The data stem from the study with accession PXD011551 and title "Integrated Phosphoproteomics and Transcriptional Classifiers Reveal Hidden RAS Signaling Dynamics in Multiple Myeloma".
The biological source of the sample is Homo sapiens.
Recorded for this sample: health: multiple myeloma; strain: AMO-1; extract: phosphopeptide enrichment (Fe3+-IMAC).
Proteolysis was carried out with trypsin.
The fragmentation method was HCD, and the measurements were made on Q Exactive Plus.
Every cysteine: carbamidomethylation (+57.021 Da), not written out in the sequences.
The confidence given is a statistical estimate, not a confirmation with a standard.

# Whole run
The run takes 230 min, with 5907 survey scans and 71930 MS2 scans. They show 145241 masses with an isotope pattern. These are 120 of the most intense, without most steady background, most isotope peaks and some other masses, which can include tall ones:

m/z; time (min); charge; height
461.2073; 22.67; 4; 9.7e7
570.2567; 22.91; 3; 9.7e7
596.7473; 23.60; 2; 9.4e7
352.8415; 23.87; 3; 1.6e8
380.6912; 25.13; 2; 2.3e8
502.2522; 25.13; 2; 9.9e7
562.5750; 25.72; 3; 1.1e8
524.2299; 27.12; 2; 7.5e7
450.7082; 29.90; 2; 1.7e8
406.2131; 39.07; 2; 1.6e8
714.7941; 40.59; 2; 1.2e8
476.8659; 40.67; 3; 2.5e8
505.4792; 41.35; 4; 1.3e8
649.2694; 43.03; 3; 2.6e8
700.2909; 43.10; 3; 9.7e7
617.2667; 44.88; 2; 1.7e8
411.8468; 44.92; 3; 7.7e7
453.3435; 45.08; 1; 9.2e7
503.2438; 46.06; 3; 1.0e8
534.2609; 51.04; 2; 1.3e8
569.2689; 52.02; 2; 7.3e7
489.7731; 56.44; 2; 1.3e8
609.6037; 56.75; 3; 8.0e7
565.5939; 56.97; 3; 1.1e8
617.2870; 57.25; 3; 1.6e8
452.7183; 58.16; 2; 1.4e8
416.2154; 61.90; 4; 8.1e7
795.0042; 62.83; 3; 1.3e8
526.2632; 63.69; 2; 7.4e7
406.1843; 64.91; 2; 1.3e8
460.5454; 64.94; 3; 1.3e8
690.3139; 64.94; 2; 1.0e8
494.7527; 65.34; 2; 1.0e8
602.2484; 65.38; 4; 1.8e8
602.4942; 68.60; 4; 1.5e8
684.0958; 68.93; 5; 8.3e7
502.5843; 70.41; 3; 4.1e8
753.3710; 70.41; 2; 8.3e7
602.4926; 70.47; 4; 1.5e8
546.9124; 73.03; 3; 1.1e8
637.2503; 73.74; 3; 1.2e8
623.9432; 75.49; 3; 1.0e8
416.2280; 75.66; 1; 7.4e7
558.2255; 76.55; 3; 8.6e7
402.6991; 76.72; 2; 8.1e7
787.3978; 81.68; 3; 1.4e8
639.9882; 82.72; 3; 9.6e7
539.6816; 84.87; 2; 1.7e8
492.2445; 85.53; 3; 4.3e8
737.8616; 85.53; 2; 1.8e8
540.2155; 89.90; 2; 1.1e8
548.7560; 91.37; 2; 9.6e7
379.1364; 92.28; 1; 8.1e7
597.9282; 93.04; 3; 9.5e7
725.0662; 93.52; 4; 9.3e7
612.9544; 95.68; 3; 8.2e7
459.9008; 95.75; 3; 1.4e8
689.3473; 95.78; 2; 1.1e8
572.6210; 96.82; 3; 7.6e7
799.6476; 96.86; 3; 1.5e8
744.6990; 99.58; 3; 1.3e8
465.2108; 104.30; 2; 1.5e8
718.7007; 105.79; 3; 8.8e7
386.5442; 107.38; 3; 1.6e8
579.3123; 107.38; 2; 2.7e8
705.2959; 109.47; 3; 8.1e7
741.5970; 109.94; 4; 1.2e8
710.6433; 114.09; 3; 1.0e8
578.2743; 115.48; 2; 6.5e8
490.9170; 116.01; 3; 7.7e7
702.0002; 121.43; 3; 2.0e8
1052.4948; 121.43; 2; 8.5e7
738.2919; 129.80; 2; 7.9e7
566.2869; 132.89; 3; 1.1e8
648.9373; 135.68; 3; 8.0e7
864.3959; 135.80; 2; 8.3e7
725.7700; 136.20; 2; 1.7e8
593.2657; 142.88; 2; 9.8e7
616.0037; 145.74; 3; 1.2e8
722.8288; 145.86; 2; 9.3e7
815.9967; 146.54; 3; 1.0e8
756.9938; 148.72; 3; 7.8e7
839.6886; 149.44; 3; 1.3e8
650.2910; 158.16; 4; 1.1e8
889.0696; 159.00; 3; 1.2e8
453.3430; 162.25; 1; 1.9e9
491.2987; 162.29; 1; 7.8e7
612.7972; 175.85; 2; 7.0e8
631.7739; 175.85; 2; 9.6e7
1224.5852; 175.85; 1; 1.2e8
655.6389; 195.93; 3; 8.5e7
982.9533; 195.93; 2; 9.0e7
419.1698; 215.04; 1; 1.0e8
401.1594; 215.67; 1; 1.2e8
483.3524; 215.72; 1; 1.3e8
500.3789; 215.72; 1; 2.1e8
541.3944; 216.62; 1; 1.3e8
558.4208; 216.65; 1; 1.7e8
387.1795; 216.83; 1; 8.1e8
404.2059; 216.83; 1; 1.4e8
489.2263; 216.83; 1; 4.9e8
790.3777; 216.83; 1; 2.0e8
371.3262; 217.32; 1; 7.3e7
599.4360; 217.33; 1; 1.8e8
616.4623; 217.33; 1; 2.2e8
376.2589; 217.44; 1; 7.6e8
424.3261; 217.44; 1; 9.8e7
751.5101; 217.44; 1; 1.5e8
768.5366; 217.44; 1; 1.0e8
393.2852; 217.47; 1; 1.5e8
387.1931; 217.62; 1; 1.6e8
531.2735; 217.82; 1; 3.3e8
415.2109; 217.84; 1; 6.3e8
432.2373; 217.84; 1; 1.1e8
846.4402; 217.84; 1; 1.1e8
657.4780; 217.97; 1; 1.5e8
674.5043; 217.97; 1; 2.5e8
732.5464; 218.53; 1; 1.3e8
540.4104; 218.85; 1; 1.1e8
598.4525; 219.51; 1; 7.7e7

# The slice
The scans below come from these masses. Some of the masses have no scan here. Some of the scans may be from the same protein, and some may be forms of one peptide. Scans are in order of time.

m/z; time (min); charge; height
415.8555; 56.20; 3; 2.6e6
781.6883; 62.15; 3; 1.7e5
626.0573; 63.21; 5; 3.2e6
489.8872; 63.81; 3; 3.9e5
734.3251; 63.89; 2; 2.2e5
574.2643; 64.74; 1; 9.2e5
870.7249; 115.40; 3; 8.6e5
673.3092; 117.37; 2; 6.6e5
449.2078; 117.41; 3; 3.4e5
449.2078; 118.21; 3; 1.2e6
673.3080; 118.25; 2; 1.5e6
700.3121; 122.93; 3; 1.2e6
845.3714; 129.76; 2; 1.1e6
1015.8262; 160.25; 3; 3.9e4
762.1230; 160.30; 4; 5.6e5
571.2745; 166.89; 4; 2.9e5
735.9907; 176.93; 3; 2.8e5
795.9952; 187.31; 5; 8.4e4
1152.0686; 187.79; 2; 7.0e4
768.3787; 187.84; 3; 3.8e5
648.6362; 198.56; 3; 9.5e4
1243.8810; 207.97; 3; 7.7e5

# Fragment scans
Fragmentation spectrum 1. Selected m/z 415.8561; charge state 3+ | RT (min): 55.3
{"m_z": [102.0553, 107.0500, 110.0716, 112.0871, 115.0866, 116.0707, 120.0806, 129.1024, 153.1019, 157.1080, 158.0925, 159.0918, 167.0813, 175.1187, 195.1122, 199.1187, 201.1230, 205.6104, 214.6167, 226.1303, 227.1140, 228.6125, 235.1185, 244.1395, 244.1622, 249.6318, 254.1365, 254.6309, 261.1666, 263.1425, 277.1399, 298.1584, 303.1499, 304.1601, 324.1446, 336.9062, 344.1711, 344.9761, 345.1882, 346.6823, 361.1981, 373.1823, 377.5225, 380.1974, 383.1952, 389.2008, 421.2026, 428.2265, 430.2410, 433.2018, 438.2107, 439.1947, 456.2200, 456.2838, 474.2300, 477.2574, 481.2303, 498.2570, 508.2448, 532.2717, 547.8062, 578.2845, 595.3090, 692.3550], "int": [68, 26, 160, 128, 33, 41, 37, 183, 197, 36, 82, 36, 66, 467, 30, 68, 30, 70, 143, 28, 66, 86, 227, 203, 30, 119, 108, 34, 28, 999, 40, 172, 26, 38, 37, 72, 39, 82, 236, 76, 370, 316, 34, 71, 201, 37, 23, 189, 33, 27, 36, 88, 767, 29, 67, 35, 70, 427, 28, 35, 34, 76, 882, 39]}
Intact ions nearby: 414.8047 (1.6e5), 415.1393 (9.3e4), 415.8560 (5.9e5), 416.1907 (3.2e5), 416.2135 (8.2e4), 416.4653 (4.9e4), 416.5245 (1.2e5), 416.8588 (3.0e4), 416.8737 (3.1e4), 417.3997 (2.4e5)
Proposed sequence: RSET(ph)PPHWR
ID confidence: 0.99
Lower-ranked matches: none
Assignments:
102.0553: imm. E
110.0716: imm. H
112.0871: imm. R-NH3
157.1080: y1-H2O
158.0925: y1-NH3
159.0918: imm. W
175.1187: y1
195.1122: internal PP
226.1303: b2-H2O
227.1140: b2-NH3
228.6125: b4-H3PO4 2+
235.1185: internal PH
244.1395: b2
249.6318: y3 2+
277.1399: b5-H3PO4 2+
298.1584: y4 2+
324.1446: internal HW
344.1711: y2-NH3
345.1882: a3
346.6823: y5 2+
361.1981: y2
373.1823: b3
383.1952: p-H3PO4 3+
456.2200: b4-H3PO4
481.2303: y3-NH3
498.2570: y3
578.2845: y4-NH3
595.3090: y4
692.3550: y5

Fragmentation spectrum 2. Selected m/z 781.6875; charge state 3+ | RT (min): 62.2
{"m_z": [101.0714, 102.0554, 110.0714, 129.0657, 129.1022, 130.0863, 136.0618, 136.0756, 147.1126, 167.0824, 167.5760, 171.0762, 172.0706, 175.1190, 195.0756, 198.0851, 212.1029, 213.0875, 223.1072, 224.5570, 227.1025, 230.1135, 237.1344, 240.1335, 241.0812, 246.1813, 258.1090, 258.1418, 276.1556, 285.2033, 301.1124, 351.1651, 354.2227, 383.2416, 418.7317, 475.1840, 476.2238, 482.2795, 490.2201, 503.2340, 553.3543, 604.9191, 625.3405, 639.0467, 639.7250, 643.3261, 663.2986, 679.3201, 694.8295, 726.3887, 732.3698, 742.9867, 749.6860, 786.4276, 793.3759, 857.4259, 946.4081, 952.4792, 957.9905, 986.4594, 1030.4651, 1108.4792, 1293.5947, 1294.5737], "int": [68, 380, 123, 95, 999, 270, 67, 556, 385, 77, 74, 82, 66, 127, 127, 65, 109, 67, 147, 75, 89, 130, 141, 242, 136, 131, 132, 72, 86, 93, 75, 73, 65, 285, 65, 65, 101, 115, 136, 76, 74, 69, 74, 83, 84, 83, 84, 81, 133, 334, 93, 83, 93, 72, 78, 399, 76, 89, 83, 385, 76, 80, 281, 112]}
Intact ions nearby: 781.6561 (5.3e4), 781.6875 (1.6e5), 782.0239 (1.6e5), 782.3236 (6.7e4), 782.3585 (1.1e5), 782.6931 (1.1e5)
Proposed sequence: RKS(ph)QVNGEAGSYEMTNQHVK
ID confidence: 0.99
Lower-ranked matches: none
Assignments:
101.0714: imm. Q
102.0554: imm. E
110.0714: imm. H
129.0657: internal AG
129.1022: y1-H2O
130.0863: y1-NH3
136.0756: imm. Y
147.1126: y1
172.0706: internal NG
237.1344: internal HV
246.1813: y2
258.1090: internal GEA
285.2033: b2
301.1124: internal NGE
354.2227: b3-H3PO4
383.2416: y3
482.2795: b4-H3PO4
490.2201: b8 2+
625.3405: y5
679.3201: b5
694.8295: b13-H3PO4 2+
726.3887: y6
793.3759: b6
857.4259: y7
952.4792: b9-H3PO4
986.4594: y8
1293.5947: y11

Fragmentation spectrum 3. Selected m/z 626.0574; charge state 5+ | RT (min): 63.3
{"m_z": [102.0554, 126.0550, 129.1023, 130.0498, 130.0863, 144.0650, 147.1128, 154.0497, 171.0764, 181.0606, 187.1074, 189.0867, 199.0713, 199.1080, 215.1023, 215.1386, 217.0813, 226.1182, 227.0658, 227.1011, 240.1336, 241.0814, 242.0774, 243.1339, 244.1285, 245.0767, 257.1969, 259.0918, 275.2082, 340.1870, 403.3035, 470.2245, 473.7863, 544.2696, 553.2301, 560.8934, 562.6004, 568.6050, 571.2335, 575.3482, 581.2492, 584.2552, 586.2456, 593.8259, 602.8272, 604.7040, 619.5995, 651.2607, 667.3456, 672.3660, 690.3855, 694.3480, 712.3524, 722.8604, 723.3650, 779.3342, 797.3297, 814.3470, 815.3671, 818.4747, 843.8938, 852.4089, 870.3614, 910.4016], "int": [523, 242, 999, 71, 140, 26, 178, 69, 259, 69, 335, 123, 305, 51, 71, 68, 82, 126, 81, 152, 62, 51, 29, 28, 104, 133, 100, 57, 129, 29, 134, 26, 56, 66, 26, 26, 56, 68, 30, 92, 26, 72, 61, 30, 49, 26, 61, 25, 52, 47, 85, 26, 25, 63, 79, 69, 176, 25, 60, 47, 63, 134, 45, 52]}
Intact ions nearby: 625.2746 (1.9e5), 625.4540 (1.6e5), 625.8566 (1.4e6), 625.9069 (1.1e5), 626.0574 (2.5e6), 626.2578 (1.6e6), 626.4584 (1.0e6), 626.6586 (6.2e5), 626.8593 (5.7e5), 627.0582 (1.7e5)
Proposed sequence: unassigned

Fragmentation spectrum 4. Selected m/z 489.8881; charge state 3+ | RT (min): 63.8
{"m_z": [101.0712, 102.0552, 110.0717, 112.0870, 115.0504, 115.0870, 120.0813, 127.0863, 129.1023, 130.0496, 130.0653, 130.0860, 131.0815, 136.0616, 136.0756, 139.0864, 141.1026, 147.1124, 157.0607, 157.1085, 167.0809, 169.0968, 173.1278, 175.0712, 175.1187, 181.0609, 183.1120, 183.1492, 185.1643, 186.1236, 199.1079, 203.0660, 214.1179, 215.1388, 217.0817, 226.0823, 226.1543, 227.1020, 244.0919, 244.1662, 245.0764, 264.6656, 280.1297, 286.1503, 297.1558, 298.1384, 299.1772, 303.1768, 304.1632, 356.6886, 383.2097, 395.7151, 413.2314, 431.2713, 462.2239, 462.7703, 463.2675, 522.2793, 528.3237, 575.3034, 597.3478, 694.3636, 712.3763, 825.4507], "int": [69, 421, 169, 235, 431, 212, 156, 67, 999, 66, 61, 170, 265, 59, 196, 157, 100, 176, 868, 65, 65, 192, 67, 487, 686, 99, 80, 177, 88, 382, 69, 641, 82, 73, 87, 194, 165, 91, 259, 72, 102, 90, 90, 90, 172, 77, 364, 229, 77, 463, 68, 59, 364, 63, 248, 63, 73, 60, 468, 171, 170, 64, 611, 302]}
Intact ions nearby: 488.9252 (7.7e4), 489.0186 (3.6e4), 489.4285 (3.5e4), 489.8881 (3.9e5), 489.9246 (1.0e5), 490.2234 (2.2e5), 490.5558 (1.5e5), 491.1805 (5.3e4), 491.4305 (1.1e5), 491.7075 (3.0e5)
Proposed sequence: SDENVLDS(ph)PKQR
ID confidence: 0.99
Lower-ranked matches: none
Assignments:
101.0712: imm. Q
102.0552: imm. E
112.0870: imm. R-NH3
157.1085: y1-H2O
175.0712: a2
175.1187: y1
203.0660: b2
264.6656: y4 2+
286.1503: y2-NH3
299.1772: y5-H3PO4 2+
303.1768: y2
356.6886: y6-H3PO4 2+
413.2314: y7-H3PO4 2+
431.2713: y3
462.2239: y7 2+
462.7703: y8-H3PO4 2+
463.2675: y8-H3PO4 2+ M+1
528.3237: y4
597.3478: y5-H3PO4
712.3763: y6-H3PO4
825.4507: y7-H3PO4

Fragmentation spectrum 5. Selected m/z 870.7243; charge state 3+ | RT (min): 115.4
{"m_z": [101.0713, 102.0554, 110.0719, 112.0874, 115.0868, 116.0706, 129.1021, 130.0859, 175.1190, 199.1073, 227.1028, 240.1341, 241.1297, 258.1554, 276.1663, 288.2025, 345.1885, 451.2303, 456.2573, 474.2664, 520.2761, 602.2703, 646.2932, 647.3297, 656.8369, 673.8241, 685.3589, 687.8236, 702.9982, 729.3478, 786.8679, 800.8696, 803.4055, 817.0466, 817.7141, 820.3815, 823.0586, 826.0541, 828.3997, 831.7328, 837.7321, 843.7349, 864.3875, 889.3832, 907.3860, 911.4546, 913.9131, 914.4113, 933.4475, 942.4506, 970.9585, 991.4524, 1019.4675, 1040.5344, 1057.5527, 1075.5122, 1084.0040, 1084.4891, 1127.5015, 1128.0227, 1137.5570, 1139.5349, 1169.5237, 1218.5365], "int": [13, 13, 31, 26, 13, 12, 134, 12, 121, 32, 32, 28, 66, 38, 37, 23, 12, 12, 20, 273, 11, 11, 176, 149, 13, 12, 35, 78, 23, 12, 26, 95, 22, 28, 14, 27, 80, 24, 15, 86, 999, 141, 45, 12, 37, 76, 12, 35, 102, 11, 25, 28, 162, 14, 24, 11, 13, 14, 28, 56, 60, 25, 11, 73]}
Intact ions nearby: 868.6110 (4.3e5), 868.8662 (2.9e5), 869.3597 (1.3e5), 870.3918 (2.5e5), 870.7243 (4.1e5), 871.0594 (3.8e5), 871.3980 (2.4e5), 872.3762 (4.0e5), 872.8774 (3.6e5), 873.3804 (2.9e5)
Proposed sequence: TRSWDSSSPVDRPEPEAAS(ph)PTTR at M+1
ID confidence: 0.99
Lower-ranked matches: none
Assignments:
102.0554: imm. E
112.0874: imm. R-NH3
175.1190: y1
199.1073: internal PT
227.1028: internal PE
241.1297: b2-NH3
258.1554: b2
276.1663: y2
345.1885: b3
456.2573: y4-H2O
474.2664: y4
646.2932: b5
647.3297: y12-H3PO4 2+
685.3589: y7-H3PO4
687.8236: b12 2+
800.8696: b14 2+
837.7321: p-H3PO4 3+
864.3875: p-H2O 3+
889.3832: b8-H2O
907.3860: b8
911.4546: y9-H3PO4
913.9131: b16 2+
914.4113: b16 2+ M+1
933.4475: y18-H3PO4 2+
1019.4675: b19-H3PO4 2+
1084.0040: y20-H3PO4 2+
1137.5570: y11-H3PO4
1218.5365: b11

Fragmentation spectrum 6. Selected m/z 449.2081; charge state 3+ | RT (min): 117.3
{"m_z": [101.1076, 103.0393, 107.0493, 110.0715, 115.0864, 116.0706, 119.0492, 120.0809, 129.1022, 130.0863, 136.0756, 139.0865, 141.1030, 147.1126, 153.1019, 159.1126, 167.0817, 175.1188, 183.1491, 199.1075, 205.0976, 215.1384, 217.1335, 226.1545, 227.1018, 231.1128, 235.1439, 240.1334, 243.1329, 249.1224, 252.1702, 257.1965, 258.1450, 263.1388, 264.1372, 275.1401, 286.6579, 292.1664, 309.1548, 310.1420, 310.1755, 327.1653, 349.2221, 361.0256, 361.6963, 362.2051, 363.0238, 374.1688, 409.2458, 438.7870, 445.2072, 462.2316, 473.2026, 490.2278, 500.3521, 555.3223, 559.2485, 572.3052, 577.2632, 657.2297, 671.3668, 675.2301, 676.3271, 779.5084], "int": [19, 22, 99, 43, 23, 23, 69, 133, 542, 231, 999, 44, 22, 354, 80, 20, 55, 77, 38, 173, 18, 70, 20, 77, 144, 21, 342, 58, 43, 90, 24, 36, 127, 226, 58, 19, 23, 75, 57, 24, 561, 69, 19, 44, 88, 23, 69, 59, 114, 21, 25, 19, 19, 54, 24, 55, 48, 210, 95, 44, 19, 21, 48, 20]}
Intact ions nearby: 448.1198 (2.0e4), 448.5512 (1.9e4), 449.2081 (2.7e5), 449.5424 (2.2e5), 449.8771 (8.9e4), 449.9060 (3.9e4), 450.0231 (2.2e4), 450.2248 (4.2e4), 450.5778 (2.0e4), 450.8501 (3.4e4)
Proposed sequence: KES(ph)YSVYVYK
ID confidence: 0.95
Lower-ranked matches: KESYS(ph)VYVYK (confidence 0.05)
Assignments, assuming the first:
101.1076: a1
129.1022: y1-H2O
130.0863: y1-NH3
136.0756: imm. Y
147.1126: y1
235.1439: internal VY-CO
240.1334: b2-H2O
258.1450: b2
263.1388: internal VY
286.6579: y4 2+
292.1664: y2-H2O
310.1755: y2
327.1653: b3-H3PO4
362.2051: internal VYV
409.2458: y3
490.2278: b4-H3PO4
572.3052: y4
577.2632: b5-H3PO4
657.2297: b5-H2O
671.3668: y5
675.2301: b5
676.3271: b6-H3PO4

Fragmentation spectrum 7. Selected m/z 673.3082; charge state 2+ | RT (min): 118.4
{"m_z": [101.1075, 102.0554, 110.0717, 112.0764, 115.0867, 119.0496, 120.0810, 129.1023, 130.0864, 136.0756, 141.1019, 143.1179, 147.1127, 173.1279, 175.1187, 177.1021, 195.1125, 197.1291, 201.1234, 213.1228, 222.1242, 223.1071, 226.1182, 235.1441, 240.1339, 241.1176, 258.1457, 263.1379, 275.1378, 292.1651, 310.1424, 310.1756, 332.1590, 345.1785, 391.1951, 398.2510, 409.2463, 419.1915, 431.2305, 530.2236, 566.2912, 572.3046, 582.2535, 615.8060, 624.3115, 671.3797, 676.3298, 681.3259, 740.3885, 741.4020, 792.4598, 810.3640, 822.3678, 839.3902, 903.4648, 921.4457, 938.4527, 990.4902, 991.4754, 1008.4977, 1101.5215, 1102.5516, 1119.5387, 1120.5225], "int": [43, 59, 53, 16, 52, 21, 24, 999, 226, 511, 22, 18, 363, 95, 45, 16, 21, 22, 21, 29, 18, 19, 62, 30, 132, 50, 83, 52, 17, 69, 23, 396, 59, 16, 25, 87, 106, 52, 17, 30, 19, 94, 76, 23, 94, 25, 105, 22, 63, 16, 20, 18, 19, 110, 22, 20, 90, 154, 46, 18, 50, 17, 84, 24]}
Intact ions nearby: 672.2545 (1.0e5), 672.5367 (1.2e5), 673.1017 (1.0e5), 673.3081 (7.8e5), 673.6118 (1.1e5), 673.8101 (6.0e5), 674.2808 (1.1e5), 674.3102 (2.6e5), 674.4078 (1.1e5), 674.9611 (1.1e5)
Same neutral mass as scan 6, in a different charge state. A modification may sit on another residue here, which would move the fragments between the two sites. Shared peaks include scan 6's b2, y1, y2, y3, y4 and y5.
Proposed sequence: KESYS(ph)VYVYK
ID confidence: 0.98
Lower-ranked matches: none
Assignments:
101.1075: a1
102.0554: imm. E
129.1023: y1-H2O
130.0864: y1-NH3
136.0756: imm. Y
147.1127: y1
235.1441: internal VY-CO
240.1339: b2-H2O
241.1176: b2-NH3
258.1457: b2
263.1379: internal VY
292.1651: y2-H2O
310.1756: y2
345.1785: b3
409.2463: y3
572.3046: y4
671.3797: y5
676.3298: b6-H3PO4
839.3902: b7-H3PO4
903.4648: y7-H3PO4
990.4902: y8-H3PO4
1101.5215: b9-H3PO4
1119.5387: y9-H3PO4

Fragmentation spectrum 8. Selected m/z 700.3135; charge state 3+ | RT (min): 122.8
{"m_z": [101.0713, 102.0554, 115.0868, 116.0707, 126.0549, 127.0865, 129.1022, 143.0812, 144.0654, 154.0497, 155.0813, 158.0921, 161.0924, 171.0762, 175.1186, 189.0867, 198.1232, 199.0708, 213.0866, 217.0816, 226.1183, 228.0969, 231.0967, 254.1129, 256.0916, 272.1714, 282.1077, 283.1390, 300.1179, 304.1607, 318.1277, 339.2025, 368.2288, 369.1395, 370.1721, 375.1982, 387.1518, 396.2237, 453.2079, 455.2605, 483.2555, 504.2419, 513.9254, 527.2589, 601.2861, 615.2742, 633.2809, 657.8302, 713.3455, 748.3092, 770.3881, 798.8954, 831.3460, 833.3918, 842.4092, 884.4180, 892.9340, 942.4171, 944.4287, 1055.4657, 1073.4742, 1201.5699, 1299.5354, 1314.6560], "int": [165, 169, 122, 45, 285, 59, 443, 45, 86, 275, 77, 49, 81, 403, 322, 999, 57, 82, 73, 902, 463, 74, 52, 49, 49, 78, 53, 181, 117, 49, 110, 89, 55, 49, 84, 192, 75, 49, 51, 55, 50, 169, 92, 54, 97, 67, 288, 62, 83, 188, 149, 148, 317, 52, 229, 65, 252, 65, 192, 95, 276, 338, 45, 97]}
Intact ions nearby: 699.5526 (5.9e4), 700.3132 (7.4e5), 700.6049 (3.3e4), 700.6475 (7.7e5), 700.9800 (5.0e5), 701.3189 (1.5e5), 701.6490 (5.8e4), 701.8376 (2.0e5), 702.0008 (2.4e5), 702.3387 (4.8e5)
Proposed sequence: SETSGPQIKELT(ph)DEEAER
ID confidence: 0.99
Lower-ranked matches: none
Assignments:
101.0713: imm. Q
102.0554: imm. E
127.0865: internal GP-CO
155.0813: internal GP
158.0921: y1-NH3
175.1186: y1
189.0867: a2
198.1232: internal PQ-CO
199.0708: b2-H2O
213.0866: internal ET-H2O
217.0816: b2
226.1183: internal PQ
231.0967: internal ET
283.1390: internal GPQ
300.1179: b3-H2O
304.1607: y2
318.1277: b3
339.2025: internal PQI
370.1721: internal SGPQ
375.1982: y3
387.1518: b4-H2O
396.2237: internal GPQI
504.2419: y4
601.2861: y10-H3PO4 2+
615.2742: y5-H2O
633.2809: y5
657.8302: y11-H3PO4 2+
748.3092: y6
770.3881: y13-H3PO4 2+
798.8954: y14-H3PO4 2+
831.3460: y7-H3PO4
842.4092: y15-H3PO4 2+
892.9340: y16-H3PO4 2+
944.4287: y8-H3PO4
1073.4742: y9-H3PO4
1201.5699: y10-H3PO4
1299.5354: y10
1314.6560: y11-H3PO4

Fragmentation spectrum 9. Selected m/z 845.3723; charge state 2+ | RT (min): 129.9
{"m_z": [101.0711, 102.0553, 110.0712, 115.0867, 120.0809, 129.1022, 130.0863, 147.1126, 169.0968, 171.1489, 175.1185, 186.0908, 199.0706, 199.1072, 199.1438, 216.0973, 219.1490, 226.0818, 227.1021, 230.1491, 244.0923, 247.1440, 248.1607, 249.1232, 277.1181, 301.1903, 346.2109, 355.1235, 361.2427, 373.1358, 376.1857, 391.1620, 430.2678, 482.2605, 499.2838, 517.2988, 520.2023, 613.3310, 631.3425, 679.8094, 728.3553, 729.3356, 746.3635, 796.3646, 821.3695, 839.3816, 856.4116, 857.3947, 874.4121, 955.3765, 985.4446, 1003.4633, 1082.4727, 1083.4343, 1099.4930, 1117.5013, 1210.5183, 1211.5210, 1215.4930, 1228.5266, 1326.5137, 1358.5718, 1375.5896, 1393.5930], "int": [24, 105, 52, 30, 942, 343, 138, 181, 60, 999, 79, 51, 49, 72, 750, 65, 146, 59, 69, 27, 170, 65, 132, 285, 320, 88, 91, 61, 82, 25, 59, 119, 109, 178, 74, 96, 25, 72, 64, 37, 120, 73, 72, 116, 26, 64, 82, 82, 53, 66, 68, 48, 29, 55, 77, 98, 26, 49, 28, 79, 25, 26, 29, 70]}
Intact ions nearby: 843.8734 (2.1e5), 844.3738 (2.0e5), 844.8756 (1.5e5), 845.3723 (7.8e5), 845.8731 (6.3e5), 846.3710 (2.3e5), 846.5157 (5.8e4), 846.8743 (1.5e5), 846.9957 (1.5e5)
Proposed sequence: VVFENEQDNSS(ph)LTK
ID confidence: 0.75
Lower-ranked matches: VVFENEQDNS(ph)SLTK (confidence 0.20)
Assignments, assuming the first:
101.0711: imm. Q
102.0553: imm. E
120.0809: imm. F
129.1022: y1-H2O
130.0863: y1-NH3
147.1126: y1
171.1489: a2
199.1438: b2
216.0973: internal EN-CO
219.1490: internal VF-CO
226.0818: internal EN-H2O
230.1491: y2-H2O
244.0923: internal EN
247.1440: internal VF
248.1607: y2
249.1232: internal FE-CO
277.1181: internal FE
346.2109: b3
355.1235: internal ENE-H2O
361.2427: y3
373.1358: internal ENE
376.1857: internal VFE
391.1620: internal FEN
430.2678: y4-H3PO4
517.2988: y5-H3PO4
520.2023: internal FENE
631.3425: y6-H3PO4
746.3635: y7-H3PO4
874.4121: y8-H3PO4
955.3765: y8-NH3
1003.4633: y9-H3PO4
1083.4343: y9-H2O
1117.5013: y10-H3PO4
1215.4930: y10
1326.5137: y11-H2O

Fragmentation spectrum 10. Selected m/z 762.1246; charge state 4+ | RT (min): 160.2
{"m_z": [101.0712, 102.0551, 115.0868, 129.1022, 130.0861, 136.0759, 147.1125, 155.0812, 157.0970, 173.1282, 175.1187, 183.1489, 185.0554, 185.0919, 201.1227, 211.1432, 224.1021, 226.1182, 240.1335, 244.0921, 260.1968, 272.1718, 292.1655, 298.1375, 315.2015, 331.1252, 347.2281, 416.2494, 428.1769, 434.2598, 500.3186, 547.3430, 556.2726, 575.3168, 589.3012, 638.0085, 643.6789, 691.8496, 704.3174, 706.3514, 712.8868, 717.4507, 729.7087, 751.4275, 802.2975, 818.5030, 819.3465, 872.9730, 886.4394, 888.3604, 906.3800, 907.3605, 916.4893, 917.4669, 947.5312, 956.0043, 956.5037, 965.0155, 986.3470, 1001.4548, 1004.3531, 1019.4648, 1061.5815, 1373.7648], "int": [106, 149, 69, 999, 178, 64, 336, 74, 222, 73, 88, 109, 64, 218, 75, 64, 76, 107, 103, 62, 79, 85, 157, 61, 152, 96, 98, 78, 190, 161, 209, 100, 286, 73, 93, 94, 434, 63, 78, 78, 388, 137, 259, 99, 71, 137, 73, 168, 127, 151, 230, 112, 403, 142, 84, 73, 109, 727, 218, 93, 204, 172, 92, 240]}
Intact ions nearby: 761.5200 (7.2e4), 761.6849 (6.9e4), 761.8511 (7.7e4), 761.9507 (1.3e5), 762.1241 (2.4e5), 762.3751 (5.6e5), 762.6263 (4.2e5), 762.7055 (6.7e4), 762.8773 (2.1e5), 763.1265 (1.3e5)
Proposed sequence: KYS(ph)EVDDSLPSGGEKPSKNETGLLSSIK
ID confidence: 0.99
Lower-ranked matches: none
Assignments:
102.0551: imm. E
129.1022: y1-H2O
130.0861: y1-NH3
136.0759: imm. Y
147.1125: y1
157.0970: internal PS-CO
173.1282: internal SL-CO
183.1489: internal LP-CO
185.0919: internal PS
201.1227: internal SL
211.1432: internal LP
244.0921: internal NE
260.1968: y2
292.1655: b2
331.1252: internal SGGE
347.2281: y3
416.2494: y4-H2O
428.1769: internal PSGGE
434.2598: y4
547.3430: y5
556.2726: internal PSKNE
589.3012: b5-H3PO4
643.6789: y19 3+
704.3174: b6-H3PO4
717.4507: y7
751.4275: y14 2+
802.2975: b6
818.5030: y8
819.3465: b7-H3PO4
872.9730: y17 2+
906.3800: b8-H3PO4
916.4893: y18 2+
947.5312: y9
956.0043: y19-H2O 2+
956.5037: y19-NH3 2+
965.0155: y19 2+
986.3470: b8-H2O
1004.3531: b8
1019.4648: b9-H3PO4
1061.5815: y10
1373.7648: y13

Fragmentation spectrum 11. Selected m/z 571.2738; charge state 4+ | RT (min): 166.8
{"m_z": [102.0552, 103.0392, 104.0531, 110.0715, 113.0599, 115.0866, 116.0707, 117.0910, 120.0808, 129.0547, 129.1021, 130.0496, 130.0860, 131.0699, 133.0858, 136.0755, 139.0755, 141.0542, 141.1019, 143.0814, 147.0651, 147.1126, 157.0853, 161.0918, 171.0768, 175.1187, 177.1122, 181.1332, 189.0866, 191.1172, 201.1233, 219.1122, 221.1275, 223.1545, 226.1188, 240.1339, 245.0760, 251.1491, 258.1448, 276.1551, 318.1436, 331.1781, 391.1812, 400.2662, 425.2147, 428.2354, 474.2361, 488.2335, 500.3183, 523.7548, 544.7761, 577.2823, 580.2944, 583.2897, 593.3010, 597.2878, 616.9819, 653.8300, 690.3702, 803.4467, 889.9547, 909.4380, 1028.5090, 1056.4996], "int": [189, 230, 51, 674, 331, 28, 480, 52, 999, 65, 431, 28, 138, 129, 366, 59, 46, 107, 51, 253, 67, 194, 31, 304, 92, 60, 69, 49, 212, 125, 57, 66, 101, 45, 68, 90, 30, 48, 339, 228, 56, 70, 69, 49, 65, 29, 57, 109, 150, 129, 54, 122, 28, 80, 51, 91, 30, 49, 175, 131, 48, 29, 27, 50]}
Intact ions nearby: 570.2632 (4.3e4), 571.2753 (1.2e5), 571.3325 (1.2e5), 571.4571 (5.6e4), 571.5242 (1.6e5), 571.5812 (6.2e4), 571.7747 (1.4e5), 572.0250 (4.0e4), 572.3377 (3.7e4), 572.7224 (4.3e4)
Proposed sequence: STFAGS(ph)PERESIHILSVDEK
ID confidence: 0.70
Lower-ranked matches: STFAGSPERES(ph)IHILSVDEK (confidence 0.15)
Assignments, assuming the first:
102.0552: imm. E
110.0715: imm. H
120.0808: imm. F
129.1021: y1-H2O
130.0860: y1-NH3
147.1126: y1
161.0918: a2
171.0768: b2-H2O
189.0866: b2
191.1172: internal FA-CO
201.1233: internal SI
219.1122: internal FA
223.1545: internal IH-CO
245.0760: internal DE
251.1491: internal IH
258.1448: y2-H2O
276.1551: y2
318.1436: b3-H2O
391.1812: y3
577.2823: y5
690.3702: y6
803.4467: y7

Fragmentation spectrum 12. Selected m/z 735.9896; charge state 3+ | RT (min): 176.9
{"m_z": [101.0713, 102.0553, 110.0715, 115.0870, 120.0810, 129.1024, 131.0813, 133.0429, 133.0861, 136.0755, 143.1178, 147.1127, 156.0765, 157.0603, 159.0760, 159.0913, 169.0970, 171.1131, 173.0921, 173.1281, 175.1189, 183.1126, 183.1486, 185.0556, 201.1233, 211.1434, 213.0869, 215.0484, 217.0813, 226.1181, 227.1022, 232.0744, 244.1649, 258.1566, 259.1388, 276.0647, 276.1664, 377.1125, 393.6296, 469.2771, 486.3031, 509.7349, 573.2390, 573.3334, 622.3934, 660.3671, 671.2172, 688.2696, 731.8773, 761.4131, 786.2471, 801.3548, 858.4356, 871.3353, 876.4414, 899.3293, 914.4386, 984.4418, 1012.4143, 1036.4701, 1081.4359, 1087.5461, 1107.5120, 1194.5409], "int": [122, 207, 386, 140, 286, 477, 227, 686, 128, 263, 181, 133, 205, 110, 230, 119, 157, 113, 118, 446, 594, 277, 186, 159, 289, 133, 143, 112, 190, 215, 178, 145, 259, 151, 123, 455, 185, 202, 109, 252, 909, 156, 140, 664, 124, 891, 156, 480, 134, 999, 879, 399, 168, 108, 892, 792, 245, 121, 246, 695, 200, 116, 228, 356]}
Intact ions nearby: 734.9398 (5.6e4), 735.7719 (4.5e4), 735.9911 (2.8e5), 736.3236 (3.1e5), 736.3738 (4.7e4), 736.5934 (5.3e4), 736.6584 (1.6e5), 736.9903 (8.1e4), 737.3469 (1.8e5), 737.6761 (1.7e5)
Proposed sequence: TRS(ph)MDDLLSACDTSSPLTR
ID confidence: 0.95
Lower-ranked matches: none
Assignments:
131.0813: internal SA-CO
133.0429: imm. C(cam)
159.0760: internal SA
173.1281: internal LS-CO
175.1189: y1
183.1126: internal LS-H2O
183.1486: internal PL-CO
201.1233: internal LS
211.1434: internal PL
217.0813: internal DT
232.0744: internal AC
258.1566: b2
259.1388: y2-NH3
276.0647: internal CD
276.1664: y2
377.1125: internal CDT
393.6296: b6 2+
469.2771: y4-NH3
486.3031: y4
509.7349: y9-H2O 2+
573.2390: b5-H3PO4
573.3334: y5
660.3671: y6
671.2172: b5
688.2696: b6-H3PO4
761.4131: y7
786.2471: b6
801.3548: b7-H3PO4
858.4356: y8-H2O
871.3353: a7
876.4414: y8
899.3293: b7
914.4386: b8-H3PO4
1012.4143: b8
1036.4701: y9
1081.4359: b9-H2O
1107.5120: y10
1194.5409: y11

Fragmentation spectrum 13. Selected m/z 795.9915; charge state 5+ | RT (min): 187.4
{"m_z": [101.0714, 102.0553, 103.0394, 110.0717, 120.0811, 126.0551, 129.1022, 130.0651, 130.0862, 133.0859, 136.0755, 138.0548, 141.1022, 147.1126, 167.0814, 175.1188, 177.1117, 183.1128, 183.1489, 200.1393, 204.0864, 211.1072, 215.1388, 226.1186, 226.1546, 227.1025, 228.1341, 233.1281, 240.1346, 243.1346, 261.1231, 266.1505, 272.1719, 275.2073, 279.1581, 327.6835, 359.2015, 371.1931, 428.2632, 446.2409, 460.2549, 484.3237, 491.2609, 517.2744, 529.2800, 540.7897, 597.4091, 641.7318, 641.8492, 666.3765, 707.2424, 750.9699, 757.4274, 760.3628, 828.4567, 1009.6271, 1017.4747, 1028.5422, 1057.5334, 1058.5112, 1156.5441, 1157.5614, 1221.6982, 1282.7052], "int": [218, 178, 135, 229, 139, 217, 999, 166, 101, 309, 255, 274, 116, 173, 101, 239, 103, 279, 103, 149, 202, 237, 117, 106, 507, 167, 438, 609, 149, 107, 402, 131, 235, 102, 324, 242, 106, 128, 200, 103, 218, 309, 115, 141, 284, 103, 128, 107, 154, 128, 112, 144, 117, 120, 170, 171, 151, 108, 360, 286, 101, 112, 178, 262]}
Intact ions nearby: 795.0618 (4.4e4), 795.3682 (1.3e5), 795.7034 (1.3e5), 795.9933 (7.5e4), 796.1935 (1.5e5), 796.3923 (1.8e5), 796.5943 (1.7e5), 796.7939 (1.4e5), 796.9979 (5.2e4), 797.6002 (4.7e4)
Proposed sequence: INPYMSS(ph)PCHIEMILTEKEQIVPKPEEEVAQKK
ID confidence: 0.40
Lower-ranked matches: INPYMS(ph)SPCHIEMILTEKEQIVPKPEEEVAQKK (confidence 0.10); INPY(ph)MSSPCHIEMILTEKEQIVPKPEEEVAQKK (confidence 0.05)
Assignments, assuming the first:
101.0714: imm. Q
102.0553: imm. E
110.0717: imm. H
129.1022: y1-H2O
130.0862: y1-NH3
136.0755: imm. Y
147.1126: y1
200.1393: a2
211.1072: b2-NH3
228.1341: b2
275.2073: y2
371.1931: internal EQI
529.2800: y9 2+
641.8492: y11 2+
1282.7052: y11

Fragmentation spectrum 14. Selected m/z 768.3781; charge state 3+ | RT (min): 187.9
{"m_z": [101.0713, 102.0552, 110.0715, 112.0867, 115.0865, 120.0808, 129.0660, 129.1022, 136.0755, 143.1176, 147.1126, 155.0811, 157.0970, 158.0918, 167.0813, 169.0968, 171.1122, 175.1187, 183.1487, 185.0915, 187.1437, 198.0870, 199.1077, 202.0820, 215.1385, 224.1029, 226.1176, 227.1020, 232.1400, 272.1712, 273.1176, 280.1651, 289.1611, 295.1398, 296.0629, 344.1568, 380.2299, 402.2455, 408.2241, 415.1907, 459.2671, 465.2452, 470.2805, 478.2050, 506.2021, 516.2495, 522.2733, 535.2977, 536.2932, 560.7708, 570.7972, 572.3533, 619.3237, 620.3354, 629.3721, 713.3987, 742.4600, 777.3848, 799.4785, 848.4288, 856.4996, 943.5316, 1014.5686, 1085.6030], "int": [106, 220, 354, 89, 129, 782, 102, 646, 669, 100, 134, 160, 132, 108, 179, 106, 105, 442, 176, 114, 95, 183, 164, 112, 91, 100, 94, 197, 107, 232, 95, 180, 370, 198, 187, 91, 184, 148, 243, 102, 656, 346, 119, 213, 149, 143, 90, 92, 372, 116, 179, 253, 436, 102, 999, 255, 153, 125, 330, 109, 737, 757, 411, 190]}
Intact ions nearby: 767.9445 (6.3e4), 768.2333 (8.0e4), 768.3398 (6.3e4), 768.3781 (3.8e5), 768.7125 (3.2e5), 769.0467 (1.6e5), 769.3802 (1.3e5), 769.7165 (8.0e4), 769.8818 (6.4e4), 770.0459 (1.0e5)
Proposed sequence: GAS(ph)PLGPGSAAGSGAAASGGLGLGLGGR
ID confidence: 0.98
Lower-ranked matches: none
Assignments:
101.0713: a2
112.0867: imm. R-NH3
129.0660: b2
143.1176: internal LG-CO
155.0811: internal GP
158.0918: y1-NH3
171.1122: internal LG
175.1187: y1
198.0870: b3-H3PO4
202.0820: internal GSG
232.1400: y2
273.1176: internal AGSG
289.1611: y3
295.1398: b4-H3PO4
296.0629: b3
402.2455: y4
408.2241: b5-H3PO4
459.2671: y5
465.2452: b6-H3PO4
478.2050: a5
506.2021: b5
572.3533: y6
619.3237: b8-H3PO4
629.3721: y7
742.4600: y8
777.3848: b10-H3PO4
799.4785: y9
848.4288: b11-H3PO4
856.4996: y10
943.5316: y11
1014.5686: y12
1085.6030: y13

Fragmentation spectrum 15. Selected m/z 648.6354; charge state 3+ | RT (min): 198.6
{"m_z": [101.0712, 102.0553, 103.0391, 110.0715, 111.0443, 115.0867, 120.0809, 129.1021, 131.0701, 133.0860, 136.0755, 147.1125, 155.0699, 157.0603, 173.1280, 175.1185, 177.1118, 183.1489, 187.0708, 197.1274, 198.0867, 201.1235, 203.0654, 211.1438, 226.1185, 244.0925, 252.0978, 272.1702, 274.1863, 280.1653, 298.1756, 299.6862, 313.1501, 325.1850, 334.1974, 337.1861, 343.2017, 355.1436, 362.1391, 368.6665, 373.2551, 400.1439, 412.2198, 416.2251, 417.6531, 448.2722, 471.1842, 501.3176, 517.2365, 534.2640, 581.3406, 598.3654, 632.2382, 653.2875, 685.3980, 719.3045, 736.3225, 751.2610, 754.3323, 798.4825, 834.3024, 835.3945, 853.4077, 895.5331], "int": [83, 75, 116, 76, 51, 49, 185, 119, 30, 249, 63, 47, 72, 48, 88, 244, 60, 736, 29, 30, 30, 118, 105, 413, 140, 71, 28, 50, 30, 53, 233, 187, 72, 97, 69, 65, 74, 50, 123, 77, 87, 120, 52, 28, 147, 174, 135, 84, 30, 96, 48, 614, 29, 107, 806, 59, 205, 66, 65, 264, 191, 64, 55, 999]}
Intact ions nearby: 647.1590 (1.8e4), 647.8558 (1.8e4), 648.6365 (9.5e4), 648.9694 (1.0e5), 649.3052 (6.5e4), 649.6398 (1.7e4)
Proposed sequence: SDS(ph)QAS(ph)LTVPLSPQVVR
ID confidence: 0.55
Lower-ranked matches: SDS(ph)QASLT(ph)VPLSPQVVR (confidence 0.30); S(ph)DSQAS(ph)LTVPLSPQVVR (confidence 0.05)
Assignments, assuming the first:
101.0712: imm. Q
173.1280: internal TV-CO
175.1185: y1
183.1489: internal PL-CO
197.1274: internal VP
201.1235: internal TV
203.0654: b2
211.1438: internal PL
226.1185: internal PQ
274.1863: y2
280.1653: internal TVP-H2O
298.1756: internal TVP
299.6862: y5 2+
313.1501: internal SPQ
325.1850: internal PQV
334.1974: y6-H2O 2+
343.2017: y6 2+
373.2551: y3
400.1439: b4-H3PO4
412.2198: internal SPQV
448.2722: y8 2+
471.1842: b5-H3PO4
501.3176: y4
581.3406: y5-NH3
598.3654: y5
685.3980: y6
751.2610: b7-H3PO4
798.4825: y7
895.5331: y8

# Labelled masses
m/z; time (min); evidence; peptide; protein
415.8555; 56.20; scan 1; RSET(ph)PPHWR; PPIG
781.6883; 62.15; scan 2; RKS(ph)QVNGEAGSYEMTNQHVK; CTDSPL2
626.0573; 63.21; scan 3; no label; -
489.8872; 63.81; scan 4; SDENVLDS(ph)PKQR; BLTP1
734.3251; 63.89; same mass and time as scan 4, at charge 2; SDENVLDS(ph)PKQR; BLTP1
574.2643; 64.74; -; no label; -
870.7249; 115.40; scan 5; TRSWDSSSPVDRPEPEAAS(ph)PTTR at M+1; ZC3HC1
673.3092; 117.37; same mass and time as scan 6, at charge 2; KES(ph)YSVYVYK (site uncertain); H2BC5 (or a close relative)
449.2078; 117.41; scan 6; KES(ph)YSVYVYK (site uncertain); H2BC5 (or a close relative)
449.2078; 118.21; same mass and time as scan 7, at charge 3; KESYS(ph)VYVYK; H2BC5 (or a close relative)
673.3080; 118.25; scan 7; KESYS(ph)VYVYK; H2BC5 (or a close relative)
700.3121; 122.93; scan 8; SETSGPQIKELT(ph)DEEAER; NUDC
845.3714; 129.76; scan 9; VVFENEQDNSS(ph)LTK (site uncertain); BLTP1
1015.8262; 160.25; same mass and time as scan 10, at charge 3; KYS(ph)EVDDSLPSGGEKPSKNETGLLSSIK; CTDSPL2
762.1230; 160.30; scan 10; KYS(ph)EVDDSLPSGGEKPSKNETGLLSSIK; CTDSPL2
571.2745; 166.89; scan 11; STFAGS(ph)PERESIHILSVDEK (site uncertain); CWF19L2
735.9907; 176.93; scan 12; TRS(ph)MDDLLSACDTSSPLTR; MTMR4
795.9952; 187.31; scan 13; INPYMSS(ph)PCHIEMILTEKEQIVPKPEEEVAQKK (only a guess); RPL17, if the peptide is right
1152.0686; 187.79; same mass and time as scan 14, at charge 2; GAS(ph)PLGPGSAAGSGAAASGGLGLGLGGR; MSANTD2
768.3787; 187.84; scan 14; GAS(ph)PLGPGSAAGSGAAASGGLGLGLGGR; MSANTD2
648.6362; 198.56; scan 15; SDS(ph)QAS(ph)LTVPLSPQVVR (site uncertain); SMCR8
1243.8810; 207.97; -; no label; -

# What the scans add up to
- Scans 2 and 10: 2 peptides of CTD small phosphatase-like protein 2 (CTDSPL2, Q05D32). These scans cover residues 26-53 and 102-121 of its 466 residues.
- Scans 4 and 9: 2 peptides of Bridge-like lipid transfer protein family member 1 (BLTP1, Q2LD37). These scans cover residues 1348-1359 and 2745-2758 of its 5005 residues.